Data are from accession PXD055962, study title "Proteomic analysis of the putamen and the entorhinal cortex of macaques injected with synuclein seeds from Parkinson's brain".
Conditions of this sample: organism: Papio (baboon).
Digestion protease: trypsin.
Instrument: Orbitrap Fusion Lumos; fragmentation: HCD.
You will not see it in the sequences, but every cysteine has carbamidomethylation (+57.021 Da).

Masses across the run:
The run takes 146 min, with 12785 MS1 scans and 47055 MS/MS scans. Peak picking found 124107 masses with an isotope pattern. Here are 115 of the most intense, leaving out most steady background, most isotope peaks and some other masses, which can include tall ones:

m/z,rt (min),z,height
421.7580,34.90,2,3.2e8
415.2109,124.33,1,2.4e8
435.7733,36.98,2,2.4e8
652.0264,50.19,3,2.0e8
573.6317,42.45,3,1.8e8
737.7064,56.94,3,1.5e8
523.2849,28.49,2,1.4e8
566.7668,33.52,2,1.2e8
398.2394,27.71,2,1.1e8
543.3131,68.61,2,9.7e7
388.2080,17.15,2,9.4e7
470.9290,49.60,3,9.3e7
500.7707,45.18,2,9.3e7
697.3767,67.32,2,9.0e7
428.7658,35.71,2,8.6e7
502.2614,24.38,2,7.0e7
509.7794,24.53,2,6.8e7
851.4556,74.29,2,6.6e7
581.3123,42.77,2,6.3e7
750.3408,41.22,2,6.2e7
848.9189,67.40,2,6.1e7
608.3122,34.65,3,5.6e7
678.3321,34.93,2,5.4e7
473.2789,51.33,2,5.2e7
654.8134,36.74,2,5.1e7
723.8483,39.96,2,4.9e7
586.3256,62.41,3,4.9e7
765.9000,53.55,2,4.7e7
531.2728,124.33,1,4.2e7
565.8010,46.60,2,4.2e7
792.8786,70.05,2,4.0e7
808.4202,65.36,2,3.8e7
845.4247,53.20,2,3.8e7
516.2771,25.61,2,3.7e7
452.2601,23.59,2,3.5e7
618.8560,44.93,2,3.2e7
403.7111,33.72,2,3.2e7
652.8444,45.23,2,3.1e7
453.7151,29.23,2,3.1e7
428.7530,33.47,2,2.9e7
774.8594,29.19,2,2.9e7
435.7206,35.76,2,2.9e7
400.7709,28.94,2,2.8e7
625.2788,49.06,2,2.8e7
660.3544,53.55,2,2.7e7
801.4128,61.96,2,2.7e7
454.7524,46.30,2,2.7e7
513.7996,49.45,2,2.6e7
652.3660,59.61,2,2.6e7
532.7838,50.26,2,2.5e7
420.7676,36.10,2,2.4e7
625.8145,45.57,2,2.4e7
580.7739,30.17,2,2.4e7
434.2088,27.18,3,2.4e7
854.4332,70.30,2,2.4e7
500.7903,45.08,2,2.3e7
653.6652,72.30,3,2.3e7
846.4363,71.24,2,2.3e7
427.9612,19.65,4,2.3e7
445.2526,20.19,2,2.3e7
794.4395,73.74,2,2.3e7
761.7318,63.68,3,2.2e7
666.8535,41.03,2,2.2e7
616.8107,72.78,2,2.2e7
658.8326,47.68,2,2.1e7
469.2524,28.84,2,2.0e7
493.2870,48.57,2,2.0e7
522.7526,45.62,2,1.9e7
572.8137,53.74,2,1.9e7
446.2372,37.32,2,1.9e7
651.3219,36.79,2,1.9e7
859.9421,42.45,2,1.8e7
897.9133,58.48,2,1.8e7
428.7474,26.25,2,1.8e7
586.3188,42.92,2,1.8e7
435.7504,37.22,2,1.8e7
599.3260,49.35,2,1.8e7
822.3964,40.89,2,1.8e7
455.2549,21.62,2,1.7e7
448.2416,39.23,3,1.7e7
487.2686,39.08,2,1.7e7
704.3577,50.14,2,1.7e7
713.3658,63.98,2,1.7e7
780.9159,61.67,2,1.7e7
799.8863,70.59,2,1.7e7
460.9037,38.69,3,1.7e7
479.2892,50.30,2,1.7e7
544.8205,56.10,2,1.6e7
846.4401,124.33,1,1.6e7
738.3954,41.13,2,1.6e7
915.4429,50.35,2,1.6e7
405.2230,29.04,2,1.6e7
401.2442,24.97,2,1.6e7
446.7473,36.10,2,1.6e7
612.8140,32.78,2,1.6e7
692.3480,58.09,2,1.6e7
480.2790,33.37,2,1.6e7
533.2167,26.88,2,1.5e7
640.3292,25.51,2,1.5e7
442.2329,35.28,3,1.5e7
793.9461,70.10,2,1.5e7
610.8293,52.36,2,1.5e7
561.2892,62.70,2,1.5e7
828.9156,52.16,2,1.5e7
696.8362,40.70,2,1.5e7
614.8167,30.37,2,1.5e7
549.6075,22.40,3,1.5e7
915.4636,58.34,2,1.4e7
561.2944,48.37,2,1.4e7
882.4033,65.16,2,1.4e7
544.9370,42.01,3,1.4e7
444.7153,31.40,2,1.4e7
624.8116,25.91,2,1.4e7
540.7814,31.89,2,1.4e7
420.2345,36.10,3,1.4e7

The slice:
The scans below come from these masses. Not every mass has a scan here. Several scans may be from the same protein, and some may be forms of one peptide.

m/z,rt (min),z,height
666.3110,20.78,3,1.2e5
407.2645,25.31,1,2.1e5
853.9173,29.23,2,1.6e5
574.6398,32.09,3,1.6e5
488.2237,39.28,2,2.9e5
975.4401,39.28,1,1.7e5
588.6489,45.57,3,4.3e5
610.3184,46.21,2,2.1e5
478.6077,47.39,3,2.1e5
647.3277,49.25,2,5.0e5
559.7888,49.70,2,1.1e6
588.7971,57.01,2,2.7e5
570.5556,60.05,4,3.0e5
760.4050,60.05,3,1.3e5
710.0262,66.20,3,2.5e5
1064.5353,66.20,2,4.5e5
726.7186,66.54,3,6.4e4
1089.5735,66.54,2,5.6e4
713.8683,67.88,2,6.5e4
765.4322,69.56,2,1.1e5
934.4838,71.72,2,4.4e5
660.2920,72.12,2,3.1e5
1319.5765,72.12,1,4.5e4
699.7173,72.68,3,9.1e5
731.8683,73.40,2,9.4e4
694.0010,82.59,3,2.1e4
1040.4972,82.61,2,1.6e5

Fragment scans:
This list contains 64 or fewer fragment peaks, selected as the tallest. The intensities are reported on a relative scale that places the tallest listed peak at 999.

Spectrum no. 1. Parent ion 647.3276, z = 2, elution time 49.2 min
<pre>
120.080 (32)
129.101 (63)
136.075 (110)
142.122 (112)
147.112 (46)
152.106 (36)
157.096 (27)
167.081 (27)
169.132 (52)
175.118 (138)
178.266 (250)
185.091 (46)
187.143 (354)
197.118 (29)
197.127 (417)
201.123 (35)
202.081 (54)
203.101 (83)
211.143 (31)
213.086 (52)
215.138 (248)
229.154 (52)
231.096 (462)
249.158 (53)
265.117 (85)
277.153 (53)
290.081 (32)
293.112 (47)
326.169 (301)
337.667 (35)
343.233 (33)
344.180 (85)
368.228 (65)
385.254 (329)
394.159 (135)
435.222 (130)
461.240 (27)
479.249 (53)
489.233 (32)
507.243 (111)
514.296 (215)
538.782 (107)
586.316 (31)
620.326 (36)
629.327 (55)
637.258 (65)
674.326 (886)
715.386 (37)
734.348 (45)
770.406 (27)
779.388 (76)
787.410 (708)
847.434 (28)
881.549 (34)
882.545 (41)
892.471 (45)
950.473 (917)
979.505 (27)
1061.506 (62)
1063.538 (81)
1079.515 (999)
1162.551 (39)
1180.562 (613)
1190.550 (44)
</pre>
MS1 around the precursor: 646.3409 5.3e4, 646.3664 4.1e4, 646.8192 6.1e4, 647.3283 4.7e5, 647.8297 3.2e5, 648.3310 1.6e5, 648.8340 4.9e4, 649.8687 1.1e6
Putative peptide: ITEYLCEPLR (99%)
Source protein: AP complex subunit beta (AP2B1, A0A096P3X4, Papio anubis)
Peak assignments: y1 175.118; y3 385.254; y4 514.296; y5 674.326; y5^2 337.667; y6 787.410; y7 950.473; y8 1079.515; y9 1180.562; b2 215.138; b3 344.180; b4 507.243; b5 620.326; y3-NH3 368.228; y8-H2O 1061.506; y9-H2O 1162.551; b2-H2O 197.127; b3-H2O 326.169; b4-H2O 489.233; a2 187.143; a4 479.249; int. TE-CO 203.101; int. PL 211.143; int. TE-H2O 213.086; int. TE 231.096; int. YL-CO 249.158; int. EY-CO 265.117; int. YL 277.153; int. CE 290.081; int. EY 293.112; int. TEY 394.159; immonium Y 136.075

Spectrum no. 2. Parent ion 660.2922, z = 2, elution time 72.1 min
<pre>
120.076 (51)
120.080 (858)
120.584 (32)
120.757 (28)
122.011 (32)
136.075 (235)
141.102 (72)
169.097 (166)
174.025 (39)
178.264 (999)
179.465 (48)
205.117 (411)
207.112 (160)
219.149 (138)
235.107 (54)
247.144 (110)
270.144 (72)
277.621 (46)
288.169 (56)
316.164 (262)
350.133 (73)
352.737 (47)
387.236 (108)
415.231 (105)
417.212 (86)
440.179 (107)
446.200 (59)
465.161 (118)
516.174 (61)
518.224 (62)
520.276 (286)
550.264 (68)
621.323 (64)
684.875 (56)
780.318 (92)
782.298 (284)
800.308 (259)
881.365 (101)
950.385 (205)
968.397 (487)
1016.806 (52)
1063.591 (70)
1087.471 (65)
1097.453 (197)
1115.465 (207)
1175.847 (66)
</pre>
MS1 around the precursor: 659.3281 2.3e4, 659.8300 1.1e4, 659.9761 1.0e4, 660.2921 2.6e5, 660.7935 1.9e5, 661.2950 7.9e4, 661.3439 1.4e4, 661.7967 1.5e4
Putative peptide: YADDSFTPAFVS (99%)
Source protein: Ras-related protein Rab-3 (RAB3D, A0A2I3MXN8, Papio anubis)
Peak assignments: y2 205.117; y5 520.276; y6 621.323; b2 235.107; b3 350.133; b4 465.161; b7 800.308; b9 968.397; b10 1115.465; b7-H2O 782.298; b9-H2O 950.385; b10-H2O 1097.453; a2 207.112; a10 1087.471; int. PA-CO 141.102; int. PA 169.097; int. FV-CO 219.149; int. FV 247.144; int. TPA 270.144; int. PAF 316.164; int. PAFV 415.231; int. FTPA 417.212; immonium F 120.080; immonium Y 136.075

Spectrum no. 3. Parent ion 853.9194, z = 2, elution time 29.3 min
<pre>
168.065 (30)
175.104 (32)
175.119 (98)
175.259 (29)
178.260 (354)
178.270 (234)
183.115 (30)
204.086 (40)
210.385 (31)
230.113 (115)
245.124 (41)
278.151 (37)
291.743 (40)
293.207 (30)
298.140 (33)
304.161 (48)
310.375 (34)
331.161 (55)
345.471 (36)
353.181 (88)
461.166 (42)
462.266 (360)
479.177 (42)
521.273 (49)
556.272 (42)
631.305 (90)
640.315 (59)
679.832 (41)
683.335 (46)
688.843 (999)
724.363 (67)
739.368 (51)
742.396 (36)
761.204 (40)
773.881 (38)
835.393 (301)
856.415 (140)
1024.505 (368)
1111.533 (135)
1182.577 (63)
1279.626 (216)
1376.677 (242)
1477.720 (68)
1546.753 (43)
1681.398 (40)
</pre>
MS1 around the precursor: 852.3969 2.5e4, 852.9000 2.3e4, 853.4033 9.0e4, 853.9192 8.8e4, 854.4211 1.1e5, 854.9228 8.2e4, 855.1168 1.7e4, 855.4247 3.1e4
Putative peptide: TQTPPASPAPQPTEER (99%)
Source protein: Src substrate cortactin (CTTN, A0A8I5R0Y8, Papio anubis)
Peak assignments: y1 175.119; y2 304.161; y5 631.305; y7 856.415; y9 1024.505; y10 1111.533; y10^2 556.272; y11 1182.577; y12 1279.626; y12^2 640.315; y13 1376.677; y13^2 688.843; y14 1477.720; y14^2 739.368; b2 230.113; b3 331.161; b7 683.335; y13-H2O^2 679.832; int. PPAS 353.181; int. PPASPA 521.273

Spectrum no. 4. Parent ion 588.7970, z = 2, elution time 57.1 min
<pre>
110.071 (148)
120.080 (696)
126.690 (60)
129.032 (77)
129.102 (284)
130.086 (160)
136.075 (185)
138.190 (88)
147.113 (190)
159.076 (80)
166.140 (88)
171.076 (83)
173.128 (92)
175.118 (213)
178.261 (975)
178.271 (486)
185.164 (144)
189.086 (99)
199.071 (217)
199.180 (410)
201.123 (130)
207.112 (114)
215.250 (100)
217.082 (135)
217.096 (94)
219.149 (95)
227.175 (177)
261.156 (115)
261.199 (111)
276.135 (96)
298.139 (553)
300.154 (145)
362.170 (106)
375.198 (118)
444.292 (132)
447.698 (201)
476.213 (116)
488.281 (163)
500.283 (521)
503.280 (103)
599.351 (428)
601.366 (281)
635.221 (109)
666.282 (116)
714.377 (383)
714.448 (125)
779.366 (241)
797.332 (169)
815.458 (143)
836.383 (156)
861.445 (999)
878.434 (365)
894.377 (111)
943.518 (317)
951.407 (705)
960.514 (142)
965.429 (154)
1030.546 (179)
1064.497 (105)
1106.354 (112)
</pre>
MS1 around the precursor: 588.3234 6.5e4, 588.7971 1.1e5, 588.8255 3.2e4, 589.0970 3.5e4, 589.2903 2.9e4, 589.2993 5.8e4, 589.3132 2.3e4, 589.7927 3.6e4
Putative peptide: DTVFDVPVER (99%)
Source protein: Gamma-butyrobetaine dioxygenase (BBOX1, A0A2I3MQS4, Papio anubis)
Peak assignments: y1 175.118; y4 500.283; y5 599.351; y6 714.377; y7 861.445; y8 960.514; b2 217.082; b2-H2O 199.071; b3-H2O 298.139; a2 189.086; int. VFD 362.170; immonium F 120.080

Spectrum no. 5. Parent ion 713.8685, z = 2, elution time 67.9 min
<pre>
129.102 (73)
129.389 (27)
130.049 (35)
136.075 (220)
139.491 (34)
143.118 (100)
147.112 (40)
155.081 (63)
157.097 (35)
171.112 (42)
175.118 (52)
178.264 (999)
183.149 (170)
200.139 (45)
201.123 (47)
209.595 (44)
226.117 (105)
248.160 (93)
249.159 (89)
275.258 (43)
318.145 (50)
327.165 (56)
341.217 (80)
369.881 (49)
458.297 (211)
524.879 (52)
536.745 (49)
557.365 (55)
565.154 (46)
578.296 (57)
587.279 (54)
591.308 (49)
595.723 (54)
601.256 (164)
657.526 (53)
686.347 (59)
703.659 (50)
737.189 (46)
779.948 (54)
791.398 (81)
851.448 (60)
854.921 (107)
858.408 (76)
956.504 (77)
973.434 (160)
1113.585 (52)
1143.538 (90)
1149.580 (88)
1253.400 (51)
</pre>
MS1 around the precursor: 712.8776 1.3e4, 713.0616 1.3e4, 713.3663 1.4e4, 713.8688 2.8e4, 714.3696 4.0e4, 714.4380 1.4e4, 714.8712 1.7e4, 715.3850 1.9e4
Putative peptide: GLLGIDGFTNYTR (99%)
Source protein: Phosphoinositide phospholipase C (PLCH2, A0A2I3M661, Papio anubis)
Peak assignments: y1 175.118; y7 858.408; y8 973.434; y10 1143.538; b2 171.112; b4 341.217; a2 143.118; immonium Y 136.075
Another precursor seems to contribute: SRDVEVLEGKPIYVDCFGNLVPLTK [z=4] - y1 147.112; y2 248.160; y4 458.297; y5 557.365; b5 587.279; b6 686.347; b10 1113.585

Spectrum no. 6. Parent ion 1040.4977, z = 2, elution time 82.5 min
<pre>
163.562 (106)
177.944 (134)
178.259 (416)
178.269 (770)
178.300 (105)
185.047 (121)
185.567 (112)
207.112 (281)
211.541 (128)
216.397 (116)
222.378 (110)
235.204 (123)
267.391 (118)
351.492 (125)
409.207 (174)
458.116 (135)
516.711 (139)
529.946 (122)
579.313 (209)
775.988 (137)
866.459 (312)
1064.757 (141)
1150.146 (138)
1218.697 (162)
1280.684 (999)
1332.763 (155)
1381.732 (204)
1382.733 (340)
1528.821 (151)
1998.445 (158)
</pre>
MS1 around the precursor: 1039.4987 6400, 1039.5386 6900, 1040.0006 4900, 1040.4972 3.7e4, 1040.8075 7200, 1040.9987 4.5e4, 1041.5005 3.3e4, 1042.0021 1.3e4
Putative peptide: YADDSFTPAFVSTVGIDFK (90%)
Source protein: Ras-related protein Rab-3 (RAB3D, A0A2I3MXN8, Papio anubis)
Peak assignments: y3 409.207; y5 579.313; y8 866.459; y12 1280.684; y13 1381.732; a2 207.112; y13+i 1382.733

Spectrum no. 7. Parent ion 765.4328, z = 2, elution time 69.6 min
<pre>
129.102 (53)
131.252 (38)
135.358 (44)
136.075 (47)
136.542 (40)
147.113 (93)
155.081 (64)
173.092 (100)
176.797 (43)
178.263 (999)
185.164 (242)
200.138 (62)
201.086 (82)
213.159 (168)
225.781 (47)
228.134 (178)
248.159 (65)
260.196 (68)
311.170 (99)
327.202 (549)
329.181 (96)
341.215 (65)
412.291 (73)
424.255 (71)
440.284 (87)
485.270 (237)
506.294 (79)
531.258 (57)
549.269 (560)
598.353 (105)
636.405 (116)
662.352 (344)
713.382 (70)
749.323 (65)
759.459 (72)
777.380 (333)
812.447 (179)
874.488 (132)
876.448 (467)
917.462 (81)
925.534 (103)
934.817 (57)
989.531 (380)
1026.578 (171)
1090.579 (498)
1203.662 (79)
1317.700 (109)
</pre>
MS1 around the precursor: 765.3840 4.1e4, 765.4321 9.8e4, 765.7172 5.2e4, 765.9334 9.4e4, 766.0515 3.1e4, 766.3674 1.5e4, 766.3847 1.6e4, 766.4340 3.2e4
Putative peptide: VLNLTLVDLPGM(ox)TK (98%)
Source protein: Dynamin-1 (DNM1, A0A096P0L7, Papio anubis)
Peak assignments: y1 147.113; y2 248.159; y5 549.269; y6 662.352; y7 777.380; y8 876.448; y9 989.531; y10 1090.579; y11 1203.662; y12 1317.700; b2 213.159; b3 327.202; b4 440.284; y1-H2O 129.102; y5-CH4SO 485.270; y5-H2O 531.258; y6-CH4SO 598.353; y7-CH4SO 713.382; y8-CH4SO 812.447; y9-CH4SO 925.534; y10-CH4SO 1026.578; b6-H2O 636.405; a2 185.164; a4 412.291; int. PG 155.081; int. LN-CO 200.138; int. LN 228.134; int. NLT-H2O 311.170; int. NLT 329.181; int. LNL 341.215

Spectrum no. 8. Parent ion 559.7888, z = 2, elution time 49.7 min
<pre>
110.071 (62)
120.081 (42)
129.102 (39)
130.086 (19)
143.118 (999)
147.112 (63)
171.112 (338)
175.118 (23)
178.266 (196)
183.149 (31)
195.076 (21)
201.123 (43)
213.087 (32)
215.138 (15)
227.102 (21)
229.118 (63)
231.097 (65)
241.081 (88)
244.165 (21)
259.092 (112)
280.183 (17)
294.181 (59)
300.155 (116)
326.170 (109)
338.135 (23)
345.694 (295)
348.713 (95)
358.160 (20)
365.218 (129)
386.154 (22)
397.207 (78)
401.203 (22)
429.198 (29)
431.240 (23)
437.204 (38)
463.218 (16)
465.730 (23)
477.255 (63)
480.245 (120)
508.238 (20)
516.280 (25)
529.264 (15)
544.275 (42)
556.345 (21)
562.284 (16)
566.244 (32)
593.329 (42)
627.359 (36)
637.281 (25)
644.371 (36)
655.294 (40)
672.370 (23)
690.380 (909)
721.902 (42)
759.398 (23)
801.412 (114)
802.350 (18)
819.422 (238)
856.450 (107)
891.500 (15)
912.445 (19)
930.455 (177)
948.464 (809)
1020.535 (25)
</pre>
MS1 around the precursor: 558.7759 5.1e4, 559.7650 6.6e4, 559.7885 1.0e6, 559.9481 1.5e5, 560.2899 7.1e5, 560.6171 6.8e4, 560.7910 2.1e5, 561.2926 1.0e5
Putative peptide: AVEEPLN(deam)AFK (99%)
Source protein: Leukocyte surface antigen CD47 (CD47, A0A096NQZ6, Papio anubis)
Peak assignments: y1 147.112; y2 294.181; y3 365.218; y4 480.245; y5 593.329; y6 690.380; y6^2 345.694; y7 819.422; y8 948.464; b2 171.112; b3 300.155; b4 429.198; y1-H2O 129.102; y1-NH3 130.086; y4-NH3 463.218; y7-H2O 801.412; y8-H2O 930.455; y8-H2O^2 465.730; b5-H2O 508.238; a2 143.118; a4 401.203; int. VE-CO 201.123; int. EP 227.102; int. VE 229.118; int. EE-CO 231.097; int. EE-H2O 241.081; int. EE 259.092; int. PLN(deam) 326.170; int. VEE 358.160; int. PLN(deam)A 397.207; int. PLN(deam)AF 544.275; immonium F 120.081

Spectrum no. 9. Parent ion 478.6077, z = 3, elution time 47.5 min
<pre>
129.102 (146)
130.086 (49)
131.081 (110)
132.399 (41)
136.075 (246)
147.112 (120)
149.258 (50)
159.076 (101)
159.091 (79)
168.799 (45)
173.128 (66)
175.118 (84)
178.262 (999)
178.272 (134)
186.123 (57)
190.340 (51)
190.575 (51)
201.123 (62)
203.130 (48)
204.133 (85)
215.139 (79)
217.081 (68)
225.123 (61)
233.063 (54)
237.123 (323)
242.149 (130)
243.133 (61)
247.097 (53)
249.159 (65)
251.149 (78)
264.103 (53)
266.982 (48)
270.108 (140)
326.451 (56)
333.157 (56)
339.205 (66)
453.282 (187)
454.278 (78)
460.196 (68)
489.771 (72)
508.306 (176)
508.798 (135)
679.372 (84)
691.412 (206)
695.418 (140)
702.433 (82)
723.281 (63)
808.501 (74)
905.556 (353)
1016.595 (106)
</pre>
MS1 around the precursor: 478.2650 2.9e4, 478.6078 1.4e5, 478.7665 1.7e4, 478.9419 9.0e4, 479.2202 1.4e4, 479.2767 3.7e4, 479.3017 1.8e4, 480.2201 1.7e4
Putative peptide: ASEIQPLQLHIGK (99%)
Source protein: Major facilitator superfamily domain-containing protein 6 (MFSD6, A0A096NMQ6, Papio anubis)
Peak assignments: y1 147.112; y2 204.133; y4 454.278; y6 695.418; y7 808.501; y8 905.556; y8^2 453.282; b2 159.076; y1-H2O 129.102; y1-NH3 130.086; y2-H2O 186.123; y9-NH3 1016.595; y9-NH3^2 508.798; b3-H2O 270.108; a2 131.081; int. IQP 339.205; int. PLQLHI 702.433

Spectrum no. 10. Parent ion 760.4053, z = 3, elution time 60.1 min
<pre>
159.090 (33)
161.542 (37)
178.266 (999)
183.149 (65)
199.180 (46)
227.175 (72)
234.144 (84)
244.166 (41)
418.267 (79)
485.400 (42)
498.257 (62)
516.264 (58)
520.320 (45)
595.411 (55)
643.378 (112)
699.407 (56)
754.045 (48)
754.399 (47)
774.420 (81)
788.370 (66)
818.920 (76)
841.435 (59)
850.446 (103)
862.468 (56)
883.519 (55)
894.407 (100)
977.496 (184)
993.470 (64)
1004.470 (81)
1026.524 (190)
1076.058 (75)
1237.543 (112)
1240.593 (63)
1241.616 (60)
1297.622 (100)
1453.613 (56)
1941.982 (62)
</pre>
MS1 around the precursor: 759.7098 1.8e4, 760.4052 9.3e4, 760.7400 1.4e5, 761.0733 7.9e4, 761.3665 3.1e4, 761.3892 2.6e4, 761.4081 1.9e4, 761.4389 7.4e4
Putative peptide: KVADALTLAVGHVDDMPQALSK (99%)
Source protein: Hemoglobin subunit alpha (HBA, P63111, Papio anubis) (or a close relative)
Peak assignments: y2 234.144; y4 418.267; y6 643.378; y7 774.420; y9 1004.470; y11 1240.593; y12 1297.622; y16^2 841.435; y20^2 1026.524; y21^2 1076.058; b7 699.407; b9 883.519; b16^2 818.920; precursor-H2O^3 754.399

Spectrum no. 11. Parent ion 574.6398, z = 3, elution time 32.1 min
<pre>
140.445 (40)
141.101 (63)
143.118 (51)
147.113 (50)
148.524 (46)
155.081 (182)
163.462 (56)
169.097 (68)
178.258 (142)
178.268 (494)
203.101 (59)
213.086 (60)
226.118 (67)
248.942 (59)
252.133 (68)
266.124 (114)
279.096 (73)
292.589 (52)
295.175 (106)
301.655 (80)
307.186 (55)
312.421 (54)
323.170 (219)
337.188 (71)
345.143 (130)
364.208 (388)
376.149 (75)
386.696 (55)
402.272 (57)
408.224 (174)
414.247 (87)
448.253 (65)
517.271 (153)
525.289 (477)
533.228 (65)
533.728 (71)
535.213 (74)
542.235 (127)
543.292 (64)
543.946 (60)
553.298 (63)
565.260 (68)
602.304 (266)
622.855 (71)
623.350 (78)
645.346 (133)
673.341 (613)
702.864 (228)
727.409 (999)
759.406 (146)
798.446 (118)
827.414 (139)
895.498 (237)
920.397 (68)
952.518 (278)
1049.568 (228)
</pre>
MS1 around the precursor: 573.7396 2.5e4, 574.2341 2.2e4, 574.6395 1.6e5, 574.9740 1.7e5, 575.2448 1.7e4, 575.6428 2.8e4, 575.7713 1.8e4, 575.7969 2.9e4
Putative peptide: GHAPPAAAPGPAPLSSPAR (90%)
Source protein: Transmembrane protein 163 (TMEM163, A0A096NDI7, Papio anubis)
Peak assignments: y5 517.271; y7 727.409; y7^2 364.208; y8 798.446; y9 895.498; y9^2 448.253; y10 952.518; y11 1049.568; y11^2 525.289; b3 266.124; b7 602.304; b7^2 301.655; b8 673.341; b10 827.414; a8 645.346; int. AP-CO 141.101; int. PG 155.081; int. AP 169.097; int. APG 226.118; int. PGP 252.133; int. APGP 323.170; int. APPA 337.188; int. PPAAA 408.224; int. PAPLSS 553.298

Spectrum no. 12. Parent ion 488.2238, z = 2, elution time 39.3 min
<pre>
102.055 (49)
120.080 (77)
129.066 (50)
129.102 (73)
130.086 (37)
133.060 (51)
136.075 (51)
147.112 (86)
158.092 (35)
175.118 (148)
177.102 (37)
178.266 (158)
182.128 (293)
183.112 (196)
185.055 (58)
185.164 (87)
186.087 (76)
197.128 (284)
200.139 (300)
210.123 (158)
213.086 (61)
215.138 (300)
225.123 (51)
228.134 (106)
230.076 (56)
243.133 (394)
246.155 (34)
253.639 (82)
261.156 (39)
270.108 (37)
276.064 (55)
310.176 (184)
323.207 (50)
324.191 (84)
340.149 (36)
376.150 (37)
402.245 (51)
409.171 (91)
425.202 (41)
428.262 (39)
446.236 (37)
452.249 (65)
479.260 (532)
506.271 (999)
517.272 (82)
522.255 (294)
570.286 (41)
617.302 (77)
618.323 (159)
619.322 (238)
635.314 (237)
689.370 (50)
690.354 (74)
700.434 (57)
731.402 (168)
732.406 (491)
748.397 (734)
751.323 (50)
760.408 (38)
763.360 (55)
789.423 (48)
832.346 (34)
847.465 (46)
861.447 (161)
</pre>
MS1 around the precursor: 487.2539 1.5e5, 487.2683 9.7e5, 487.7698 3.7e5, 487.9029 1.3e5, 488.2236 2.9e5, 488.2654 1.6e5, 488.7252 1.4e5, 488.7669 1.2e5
Putative peptide: (pyro)-QIDNPDYK (90%)
Source protein: Calreticulin (CALR, A0A0A0MUC4, Papio anubis)
Peak assignments: y1 147.112; y2 310.176; y3 425.202; y4 522.255; y6 751.323; b2 225.123; b3 340.149; y1-H2O 129.102; y1-NH3 130.086; a2 197.128; immonium Y 136.075
Another precursor seems to contribute: QVLEPSFR [z=2] - y1 175.118; b2 228.134; y4 506.271; y5 635.314; y6 748.397; y7 847.465

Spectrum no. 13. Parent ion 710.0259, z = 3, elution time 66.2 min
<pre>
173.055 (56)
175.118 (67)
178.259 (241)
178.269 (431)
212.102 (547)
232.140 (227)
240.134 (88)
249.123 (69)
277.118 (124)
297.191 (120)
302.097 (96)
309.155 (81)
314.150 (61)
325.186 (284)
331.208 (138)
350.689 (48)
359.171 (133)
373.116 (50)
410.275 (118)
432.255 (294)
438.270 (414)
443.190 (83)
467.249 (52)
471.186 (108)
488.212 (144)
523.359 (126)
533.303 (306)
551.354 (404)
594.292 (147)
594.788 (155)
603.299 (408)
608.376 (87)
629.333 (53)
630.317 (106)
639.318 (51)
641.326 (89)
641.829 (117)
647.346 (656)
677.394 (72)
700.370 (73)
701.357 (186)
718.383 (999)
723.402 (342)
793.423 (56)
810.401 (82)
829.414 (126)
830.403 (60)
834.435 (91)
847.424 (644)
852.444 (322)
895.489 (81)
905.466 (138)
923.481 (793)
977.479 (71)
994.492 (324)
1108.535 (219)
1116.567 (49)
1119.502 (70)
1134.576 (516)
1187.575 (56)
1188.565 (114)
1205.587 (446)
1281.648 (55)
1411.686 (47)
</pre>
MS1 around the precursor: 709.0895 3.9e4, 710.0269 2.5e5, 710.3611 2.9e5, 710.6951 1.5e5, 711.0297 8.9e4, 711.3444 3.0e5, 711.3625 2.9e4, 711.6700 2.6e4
Putative peptide: PGGLLLGDEAPNFEANTTVGR (99%)
Source protein: Peroxiredoxin-6 (PRDX6, A0A096NR25, Papio anubis)
Peak assignments: y1 175.118; y2 232.140; y3 331.208; y4 432.255; y5 533.303; y6 647.346; y7 718.383; y8 847.424; y9 994.492; y10 1108.535; y11 1205.587; y11^2 603.299; b3 212.102; b4 325.186; b5 438.270; b6 551.354; b7 608.376; b8 723.402; b9 852.444; b10 923.481; b12 1134.576; b13 1281.648; y6-H2O 629.333; y6-NH3 630.317; y7-H2O 700.370; y7-NH3 701.357; y7-H2O^2 350.689; y8-H2O 829.414; y8-NH3 830.403; y11-H2O 1187.575; y11-NH3 1188.565; y11-H2O^2 594.292; y11-NH3^2 594.788; b9-H2O 834.435; b10-H2O 905.466; b12-H2O 1116.567; a4 297.191; a5 410.275; a6 523.359; a10 895.489; int. GD 173.055; int. FE-CO 249.123; int. FE 277.118; int. GDE 302.097; int. PNF 359.171; int. PNFE 488.212

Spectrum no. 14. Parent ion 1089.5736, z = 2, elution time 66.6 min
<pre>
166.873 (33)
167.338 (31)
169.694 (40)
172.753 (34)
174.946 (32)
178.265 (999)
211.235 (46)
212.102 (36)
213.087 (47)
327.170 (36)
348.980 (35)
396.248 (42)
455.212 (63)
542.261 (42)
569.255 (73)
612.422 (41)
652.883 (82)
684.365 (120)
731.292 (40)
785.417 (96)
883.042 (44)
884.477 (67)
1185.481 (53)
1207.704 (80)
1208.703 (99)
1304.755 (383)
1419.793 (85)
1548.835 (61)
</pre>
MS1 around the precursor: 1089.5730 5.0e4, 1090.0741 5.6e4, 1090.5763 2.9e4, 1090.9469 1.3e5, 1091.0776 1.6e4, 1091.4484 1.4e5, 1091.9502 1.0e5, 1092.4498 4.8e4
Putative peptide: AAYPDLENPPLLVTPSQQPK (90%)
Source protein: Arginine--tRNA ligase, cytoplasmic (RARS1, A0A096MLR0, Papio anubis)
Peak assignments: y6 684.365; y7 785.417; y8 884.477; y11 1207.704; y12 1304.755; y12^2 652.883; int. PDLE 455.212; int. PDLEN 569.255; y11+i 1208.703

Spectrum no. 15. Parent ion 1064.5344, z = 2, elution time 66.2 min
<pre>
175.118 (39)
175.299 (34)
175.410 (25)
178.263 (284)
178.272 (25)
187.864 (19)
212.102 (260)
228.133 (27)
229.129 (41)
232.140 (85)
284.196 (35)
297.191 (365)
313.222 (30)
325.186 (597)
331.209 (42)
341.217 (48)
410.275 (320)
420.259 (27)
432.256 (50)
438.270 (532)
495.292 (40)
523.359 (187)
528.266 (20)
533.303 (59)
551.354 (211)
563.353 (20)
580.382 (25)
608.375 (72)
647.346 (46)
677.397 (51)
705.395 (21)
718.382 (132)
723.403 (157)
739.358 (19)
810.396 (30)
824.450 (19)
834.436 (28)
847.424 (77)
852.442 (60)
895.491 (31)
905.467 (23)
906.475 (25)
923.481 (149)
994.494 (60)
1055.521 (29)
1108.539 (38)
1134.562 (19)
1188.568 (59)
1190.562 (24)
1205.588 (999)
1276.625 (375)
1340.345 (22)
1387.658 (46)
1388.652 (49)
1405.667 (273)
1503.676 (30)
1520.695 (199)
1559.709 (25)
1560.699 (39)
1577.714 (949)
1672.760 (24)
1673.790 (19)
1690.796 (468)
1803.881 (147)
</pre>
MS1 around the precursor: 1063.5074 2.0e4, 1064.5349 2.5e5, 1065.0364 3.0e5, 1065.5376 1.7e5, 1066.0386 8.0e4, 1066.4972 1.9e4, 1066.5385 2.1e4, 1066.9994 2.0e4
The same neutral mass as scan 13, in a different charge state and at about the same time. Recurring here: that scan's y4, y5, y6, y7, y8, y9, y10 and y11.
Putative peptide: PGGLLLGDEAPNFEANTTVGR (99%)
Source protein: Peroxiredoxin-6 (PRDX6, A0A096NR25, Papio anubis)
Peak assignments: y1 175.118; y2 232.140; y3 331.209; y4 432.256; y5 533.303; y6 647.346; y7 718.382; y8 847.424; y9 994.494; y10 1108.539; y11 1205.588; y12 1276.625; y13 1405.667; y14 1520.695; y15 1577.714; y16 1690.796; y17 1803.881; b3 212.102; b4 325.186; b5 438.270; b6 551.354; b7 608.375; b8 723.403; b9 852.442; b10 923.481; y11-NH3 1188.568; y13-H2O 1387.658; y13-NH3 1388.652; y14-NH3 1503.676; y15-H2O 1559.709; y15-NH3 1560.699; b5-H2O 420.259; b8-H2O 705.395; b9-H2O 834.436; b10-H2O 905.467; a4 297.191; a5 410.275; a6 523.359; a7 580.382; a9 824.450; a10 895.491; precursor-H2O^2 1055.521; int. GGL 228.133; int. GLL 284.196; int. GGLL 341.217; b10-H2O+i 906.475

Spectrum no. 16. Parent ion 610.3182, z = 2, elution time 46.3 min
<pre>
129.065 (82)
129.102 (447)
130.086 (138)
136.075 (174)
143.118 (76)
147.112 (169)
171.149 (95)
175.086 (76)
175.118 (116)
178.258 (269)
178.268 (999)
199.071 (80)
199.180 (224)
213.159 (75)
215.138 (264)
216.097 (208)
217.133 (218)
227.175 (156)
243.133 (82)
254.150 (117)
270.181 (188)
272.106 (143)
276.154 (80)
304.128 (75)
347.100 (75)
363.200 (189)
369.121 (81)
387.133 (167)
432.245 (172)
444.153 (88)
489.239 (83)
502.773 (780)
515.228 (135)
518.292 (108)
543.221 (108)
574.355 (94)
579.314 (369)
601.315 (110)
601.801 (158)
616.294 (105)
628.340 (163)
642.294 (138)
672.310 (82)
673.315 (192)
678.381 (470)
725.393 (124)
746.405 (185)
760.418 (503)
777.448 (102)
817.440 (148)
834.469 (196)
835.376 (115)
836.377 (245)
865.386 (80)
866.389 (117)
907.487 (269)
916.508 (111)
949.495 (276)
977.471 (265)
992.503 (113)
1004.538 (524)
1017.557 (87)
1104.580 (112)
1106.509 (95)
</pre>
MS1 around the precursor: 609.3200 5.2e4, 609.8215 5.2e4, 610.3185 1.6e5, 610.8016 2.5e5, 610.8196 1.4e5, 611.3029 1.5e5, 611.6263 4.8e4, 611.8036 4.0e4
Putative peptide: TNPFGESGGIIK (90%)
Source protein: DCC-interacting protein 13-alpha (APPL1, A0A096MVI7, Papio anubis)
Peak assignments: y1 147.112; y6 574.355; y8 760.418; y9 907.487; y10 1004.538; y10^2 502.773; b2 216.097; y1-H2O 129.102; y1-NH3 130.086; b2-NH3 199.071; precursor-H2O^2 601.315; precursor-NH3^2 601.801

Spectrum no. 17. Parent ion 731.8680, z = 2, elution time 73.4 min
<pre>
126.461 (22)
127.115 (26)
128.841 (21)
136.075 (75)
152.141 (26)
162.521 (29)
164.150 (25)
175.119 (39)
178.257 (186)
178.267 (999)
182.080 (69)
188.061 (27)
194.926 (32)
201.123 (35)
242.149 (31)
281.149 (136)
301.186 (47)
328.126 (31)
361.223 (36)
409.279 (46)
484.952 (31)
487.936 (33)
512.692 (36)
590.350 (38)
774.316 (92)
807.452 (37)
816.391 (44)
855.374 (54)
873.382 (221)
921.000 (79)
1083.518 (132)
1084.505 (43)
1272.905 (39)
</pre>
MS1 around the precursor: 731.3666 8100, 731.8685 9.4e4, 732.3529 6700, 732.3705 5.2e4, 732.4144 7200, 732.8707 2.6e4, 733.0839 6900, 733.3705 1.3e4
Putative peptide: VASEEEEVPLVVY (90%)
Source protein: Synaptopodin (SYNPO, A0A096N5T1, Papio anubis)
Peak assignments: y1 182.080; y2 281.149; y5 590.350; b7 774.316; b8 873.382; b10 1083.518; b8-H2O 855.374; int. VPLV 409.279; immonium Y 136.075

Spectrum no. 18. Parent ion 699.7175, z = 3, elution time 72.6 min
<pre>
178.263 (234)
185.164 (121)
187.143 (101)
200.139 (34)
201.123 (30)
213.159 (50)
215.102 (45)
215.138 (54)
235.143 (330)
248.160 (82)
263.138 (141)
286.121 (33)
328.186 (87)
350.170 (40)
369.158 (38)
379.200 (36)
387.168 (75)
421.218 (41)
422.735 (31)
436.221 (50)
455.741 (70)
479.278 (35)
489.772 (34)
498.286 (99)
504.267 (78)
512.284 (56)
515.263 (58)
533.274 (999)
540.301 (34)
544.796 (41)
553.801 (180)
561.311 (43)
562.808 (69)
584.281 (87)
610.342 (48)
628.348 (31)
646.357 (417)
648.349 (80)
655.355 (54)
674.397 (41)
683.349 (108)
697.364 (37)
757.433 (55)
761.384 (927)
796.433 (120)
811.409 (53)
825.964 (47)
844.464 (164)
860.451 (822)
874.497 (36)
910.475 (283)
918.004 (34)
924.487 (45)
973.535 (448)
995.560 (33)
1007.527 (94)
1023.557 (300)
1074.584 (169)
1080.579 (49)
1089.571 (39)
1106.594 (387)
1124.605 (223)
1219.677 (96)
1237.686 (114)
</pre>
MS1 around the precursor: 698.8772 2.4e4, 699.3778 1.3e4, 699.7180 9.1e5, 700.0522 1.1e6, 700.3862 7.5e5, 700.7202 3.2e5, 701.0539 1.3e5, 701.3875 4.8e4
Putative peptide: VYSPHVLNLTLVDLPGMTK (99%)
Source protein: Dynamin-1 (DNM1, A0A096P0L7, Papio anubis)
Peak assignments: y2 248.160; y3 379.200; y4 436.221; y5 533.274; y6 646.357; y7 761.384; y8 860.451; y9 973.535; y10 1074.584; y14^2 757.433; y15^2 825.964; y16^2 874.497; y17^2 918.004; b2 263.138; b3 350.170; b5 584.281; b6 683.349; b7 796.433; b8 910.475; b8^2 455.741; b9 1023.557; b9^2 512.284; b10 1124.605; b10^2 562.808; b11 1237.686; y5-H2O 515.263; y6-H2O 628.348; b10-H2O 1106.594; b10-H2O^2 553.801; b11-H2O 1219.677; b11-H2O^2 610.342; a2 235.143; a6 655.355; a9 995.560; int. VL-CO 185.164; int. LT-CO 187.143; int. VL 213.159; int. VD 215.102; int. LT 215.138; int. PGM 286.121; int. LVD 328.186; int. PGMT 387.168; int. SPHV 421.218; int. PHVLN 561.311; int. PHVLNL 674.397

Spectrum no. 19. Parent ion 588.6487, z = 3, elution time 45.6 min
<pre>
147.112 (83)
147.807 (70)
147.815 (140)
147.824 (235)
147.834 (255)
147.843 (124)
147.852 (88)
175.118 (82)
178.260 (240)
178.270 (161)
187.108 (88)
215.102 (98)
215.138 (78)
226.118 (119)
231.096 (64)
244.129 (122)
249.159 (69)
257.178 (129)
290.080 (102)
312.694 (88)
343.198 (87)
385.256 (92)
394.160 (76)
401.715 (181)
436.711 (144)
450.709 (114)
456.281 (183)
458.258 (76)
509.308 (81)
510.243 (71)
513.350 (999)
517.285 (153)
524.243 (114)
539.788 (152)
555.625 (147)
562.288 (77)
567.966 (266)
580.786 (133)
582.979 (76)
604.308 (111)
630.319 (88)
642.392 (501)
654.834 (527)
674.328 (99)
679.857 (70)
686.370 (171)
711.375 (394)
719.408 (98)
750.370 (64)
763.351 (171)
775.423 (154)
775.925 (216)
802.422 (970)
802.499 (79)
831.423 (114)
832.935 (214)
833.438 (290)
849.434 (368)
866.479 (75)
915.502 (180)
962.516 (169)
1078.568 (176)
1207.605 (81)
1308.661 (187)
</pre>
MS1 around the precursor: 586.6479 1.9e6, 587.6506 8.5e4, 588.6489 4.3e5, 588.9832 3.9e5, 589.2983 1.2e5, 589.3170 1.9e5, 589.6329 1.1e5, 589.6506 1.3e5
Putative peptide: VDKITEYLCEPLRK (99%)
Source protein: AP complex subunit beta (AP2B1, A0A096P3X4, Papio anubis)
Peak assignments: y1 147.112; y4 513.350; y4^2 257.178; y5 642.392; y6 802.422; y6^2 401.715; y7 915.502; y7^2 458.258; y8 1078.568; y8^2 539.788; y9 1207.605; y9^2 604.308; y10 1308.661; y10^2 654.834; y11^2 711.375; y12^2 775.423; y12^3 517.285; y13^2 832.935; y13^3 555.625; b2 215.102; b3 343.198; b4 456.281; b6 686.370; b7 849.434; b8 962.516; y5-H2O^2 312.694; b7-H2O 831.423; a2 187.108; precursor-NH3^3 582.979; int. IT 215.138; int. TE 231.096; int. DK 244.129; int. CE 290.080; int. TEY 394.160; y12^2+i 775.925; y13^2+i 833.438

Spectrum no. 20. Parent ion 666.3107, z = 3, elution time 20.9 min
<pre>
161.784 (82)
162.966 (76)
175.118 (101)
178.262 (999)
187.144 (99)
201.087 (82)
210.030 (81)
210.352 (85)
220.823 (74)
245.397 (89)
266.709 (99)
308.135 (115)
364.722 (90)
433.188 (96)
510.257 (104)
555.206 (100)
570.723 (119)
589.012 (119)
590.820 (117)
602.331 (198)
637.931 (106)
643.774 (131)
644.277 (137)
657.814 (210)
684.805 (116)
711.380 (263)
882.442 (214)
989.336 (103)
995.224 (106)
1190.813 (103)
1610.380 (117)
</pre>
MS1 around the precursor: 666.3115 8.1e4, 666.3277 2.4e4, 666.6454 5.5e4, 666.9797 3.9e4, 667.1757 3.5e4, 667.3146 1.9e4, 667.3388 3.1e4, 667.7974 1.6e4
Putative peptide: (ac)-AGHTQQPSEHGNPSPAPSR (90%)
Source protein: Solute carrier family 7 member 10 (SLC7A10, A0A8I5NP15, Papio anubis)
Peak assignments: y1 175.118; y7 711.380; y9 882.442; y10^2 510.257; b3 308.135; b12^2 643.774; y13-H2O^2 657.814; b12^2+i 644.277

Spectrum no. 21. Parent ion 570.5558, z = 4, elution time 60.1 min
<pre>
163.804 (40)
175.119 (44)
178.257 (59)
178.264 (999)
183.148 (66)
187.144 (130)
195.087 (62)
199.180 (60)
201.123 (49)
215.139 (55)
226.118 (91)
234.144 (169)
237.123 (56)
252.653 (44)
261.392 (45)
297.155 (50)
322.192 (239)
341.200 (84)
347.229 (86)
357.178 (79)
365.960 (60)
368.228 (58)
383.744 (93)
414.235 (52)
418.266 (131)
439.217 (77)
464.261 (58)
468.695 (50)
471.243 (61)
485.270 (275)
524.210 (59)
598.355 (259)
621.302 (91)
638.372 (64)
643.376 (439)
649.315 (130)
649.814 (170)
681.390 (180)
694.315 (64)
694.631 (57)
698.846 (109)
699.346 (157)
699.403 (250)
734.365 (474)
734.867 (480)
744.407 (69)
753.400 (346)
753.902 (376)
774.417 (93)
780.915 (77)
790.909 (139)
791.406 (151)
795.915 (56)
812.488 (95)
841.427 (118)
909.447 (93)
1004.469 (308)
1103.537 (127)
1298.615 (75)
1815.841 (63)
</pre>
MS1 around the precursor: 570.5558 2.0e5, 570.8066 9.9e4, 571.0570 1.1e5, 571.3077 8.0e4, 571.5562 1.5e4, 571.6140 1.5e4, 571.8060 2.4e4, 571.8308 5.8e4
Same neutral mass as scan 10, at another charge and at about the same time. Shared peaks include that scan's b7, y2, y4, y6, y7, y9 and y16^2.
Putative peptide: KVADALTLAVGHVDDMPQALSK (99%)
Source protein: Hemoglobin subunit alpha (HBA, P63111, Papio anubis) (or a close relative)
Peak assignments: y2 234.144; y3 347.229; y4 418.266; y6 643.376; y6^2 322.192; y7 774.417; y9 1004.469; y10 1103.537; y12^2 649.315; y13^2 698.846; y14^2 734.365; y15^2 790.909; y16^2 841.427; b4 414.235; b5 485.270; b6 598.355; b7 699.403; b8 812.488; b13^2 638.372; b14^3 464.261; b15^2 753.400; y4-NH3^2 201.123; b7-H2O 681.390; b7-H2O^2 341.200; int. LT-CO 187.144; int. GH 195.087; int. LT 215.139; int. PQ 226.118; int. PQA 297.155; int. VADA 357.178; y12^2+i 649.814; y13^2+i 699.346; y14^2+i 734.867; b15^2+i 753.902; y15^2+i 791.406

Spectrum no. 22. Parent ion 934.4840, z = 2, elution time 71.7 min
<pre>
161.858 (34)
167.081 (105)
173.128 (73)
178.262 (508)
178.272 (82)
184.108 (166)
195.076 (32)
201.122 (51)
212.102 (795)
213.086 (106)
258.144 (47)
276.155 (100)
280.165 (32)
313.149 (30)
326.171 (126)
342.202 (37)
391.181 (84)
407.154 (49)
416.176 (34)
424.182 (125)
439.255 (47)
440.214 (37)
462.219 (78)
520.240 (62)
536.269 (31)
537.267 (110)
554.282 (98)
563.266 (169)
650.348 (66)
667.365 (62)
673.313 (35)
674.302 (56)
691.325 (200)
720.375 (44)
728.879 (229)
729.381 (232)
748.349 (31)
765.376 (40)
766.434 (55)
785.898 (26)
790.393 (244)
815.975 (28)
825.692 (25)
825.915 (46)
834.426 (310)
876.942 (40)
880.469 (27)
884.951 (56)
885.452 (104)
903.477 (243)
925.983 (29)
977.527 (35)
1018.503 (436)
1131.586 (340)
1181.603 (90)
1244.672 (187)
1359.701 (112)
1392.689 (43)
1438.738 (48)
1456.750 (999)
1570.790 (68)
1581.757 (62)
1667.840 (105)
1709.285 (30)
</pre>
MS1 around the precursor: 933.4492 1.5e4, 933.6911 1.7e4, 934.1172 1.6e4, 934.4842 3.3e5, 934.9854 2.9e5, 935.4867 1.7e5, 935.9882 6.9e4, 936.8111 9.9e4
Putative peptide: VTPNPDLLDLVQTADEK (99%)
Source protein: Synaptopodin (SYNPO, A0A096N5T1, Papio anubis)
Peak assignments: y2 276.155; y3 391.181; y4 462.219; y5 563.266; y6 691.325; y7 790.393; y8 903.477; y9 1018.503; y10 1131.586; y11 1244.672; y12 1359.701; y13 1456.750; y13^2 728.879; y14 1570.790; y14^2 785.898; y15 1667.840; y15^2 834.426; y16^2 884.951; b2 201.122; y2-H2O 258.144; y6-H2O 673.313; y6-NH3 674.302; y13-H2O 1438.738; y15-NH3^2 825.915; b3-H2O 280.165; a2 173.128; int. PN-CO 184.108; int. PN 212.102; int. PD 213.086; int. TPN 313.149; int. PDL 326.171; int. DLL 342.202; int. QTAD 416.176; int. PNPD 424.182; int. PDLL 439.255; int. NPDL 440.214; int. PNPDL 537.267; int. PDLLD 554.282; int. PNPDLL 650.348; int. PDLLDL 667.365; y13^2+i 729.381; y16^2+i 885.452

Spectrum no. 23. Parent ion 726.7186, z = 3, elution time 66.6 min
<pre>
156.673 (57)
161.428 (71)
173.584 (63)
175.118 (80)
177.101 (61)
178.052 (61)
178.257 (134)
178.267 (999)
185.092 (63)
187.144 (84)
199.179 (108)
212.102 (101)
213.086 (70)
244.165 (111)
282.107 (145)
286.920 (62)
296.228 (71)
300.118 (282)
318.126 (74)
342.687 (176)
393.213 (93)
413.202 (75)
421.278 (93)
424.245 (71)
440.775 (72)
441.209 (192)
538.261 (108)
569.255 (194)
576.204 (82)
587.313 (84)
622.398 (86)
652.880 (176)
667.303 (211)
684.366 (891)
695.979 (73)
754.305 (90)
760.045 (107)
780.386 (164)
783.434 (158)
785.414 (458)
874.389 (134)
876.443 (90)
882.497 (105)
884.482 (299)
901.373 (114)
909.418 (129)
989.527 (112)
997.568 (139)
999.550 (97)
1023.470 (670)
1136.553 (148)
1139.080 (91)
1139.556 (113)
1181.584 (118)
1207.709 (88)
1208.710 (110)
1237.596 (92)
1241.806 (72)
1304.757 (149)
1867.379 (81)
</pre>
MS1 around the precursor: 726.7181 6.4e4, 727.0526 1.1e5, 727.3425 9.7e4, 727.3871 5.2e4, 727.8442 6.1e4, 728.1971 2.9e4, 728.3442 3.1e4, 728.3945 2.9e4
The same neutral mass as scan 14, at another charge and at about the same time. The peaks in common include that scan's y6, y7, y8, y11, y12 and y12^2.
Putative peptide: AAYPDLENPPLLVTPSQQPK (90%)
Source protein: Arginine--tRNA ligase, cytoplasmic (RARS1, A0A096MLR0, Papio anubis)
Peak assignments: y2 244.165; y5 587.313; y6 684.366; y6^2 342.687; y7 785.414; y7^2 393.213; y8 884.482; y9 997.568; y11 1207.709; y12 1304.757; y12^2 652.880; b8 874.389; b11 1181.584; int. PPLL 421.278; int. PSQQ 441.209; int. PDLEN 569.255; y11+i 1208.710
Another precursor seems to contribute: DTTINEIEDTFR [z=2] - y1 175.118; b3 318.126; y4 538.261; y5 667.303; y6 780.386; y8 1023.470; y9 1136.553; y10 1237.596

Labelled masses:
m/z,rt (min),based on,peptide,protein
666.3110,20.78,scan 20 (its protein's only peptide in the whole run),(ac)-AGHTQQPSEHGNPSPAPSR,SLC7A10 (rests on one peptide)
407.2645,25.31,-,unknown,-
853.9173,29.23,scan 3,TQTPPASPAPQPTEER,CTTN
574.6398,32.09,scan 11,GHAPPAAAPGPAPLSSPAR,TMEM163
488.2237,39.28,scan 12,(pyro)-QIDNPDYK,CALR
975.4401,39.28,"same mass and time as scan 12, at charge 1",(pyro)-QIDNPDYK,CALR
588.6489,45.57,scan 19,VDKITEYLCEPLRK,AP2B1
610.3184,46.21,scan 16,TNPFGESGGIIK,APPL1
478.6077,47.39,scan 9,ASEIQPLQLHIGK,MFSD6
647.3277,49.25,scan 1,ITEYLCEPLR,AP2B1
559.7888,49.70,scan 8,AVEEPLN(deam)AFK,CD47
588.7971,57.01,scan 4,DTVFDVPVER,BBOX1
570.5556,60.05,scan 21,KVADALTLAVGHVDDMPQALSK,HBA (or a close relative)
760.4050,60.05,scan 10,KVADALTLAVGHVDDMPQALSK,HBA (or a close relative)
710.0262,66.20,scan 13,PGGLLLGDEAPNFEANTTVGR,PRDX6
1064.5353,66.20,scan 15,PGGLLLGDEAPNFEANTTVGR,PRDX6
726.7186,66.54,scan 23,AAYPDLENPPLLVTPSQQPK,RARS1
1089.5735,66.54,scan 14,AAYPDLENPPLLVTPSQQPK,RARS1
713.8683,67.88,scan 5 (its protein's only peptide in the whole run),GLLGIDGFTNYTR,PLCH2 (rests on one peptide)
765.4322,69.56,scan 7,VLNLTLVDLPGM(ox)TK,DNM1
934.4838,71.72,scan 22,VTPNPDLLDLVQTADEK,SYNPO
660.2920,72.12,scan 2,YADDSFTPAFVS,RAB3D
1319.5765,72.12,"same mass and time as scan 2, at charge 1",YADDSFTPAFVS,RAB3D
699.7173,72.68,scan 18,VYSPHVLNLTLVDLPGMTK,DNM1
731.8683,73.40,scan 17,VASEEEEVPLVVY,SYNPO
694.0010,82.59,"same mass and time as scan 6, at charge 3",YADDSFTPAFVSTVGIDFK,RAB3D
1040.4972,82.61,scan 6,YADDSFTPAFVSTVGIDFK,RAB3D

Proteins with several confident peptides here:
- Scans 1 and 19: 2 peptides of AP complex subunit beta (AP2B1, A0A096P3X4, Papio anubis). These scans cover residues 115-128 of its 951 residues.
- Scans 2 and 6: 2 peptides of Ras-related protein Rab-3 (RAB3D, A0A2I3MXN8, Papio anubis). These scans cover residues 42-60 of its 219 residues.
- Scans 7 and 18: 2 peptides of Dynamin-1 (DNM1, A0A096P0L7, Papio anubis). These scans cover residues 124-142 of its 864 residues.
- Scans 17 and 22: 2 peptides of Synaptopodin (SYNPO, A0A096N5T1, Papio anubis). These scans cover residues 261-273 and 633-649 of its 1141 residues.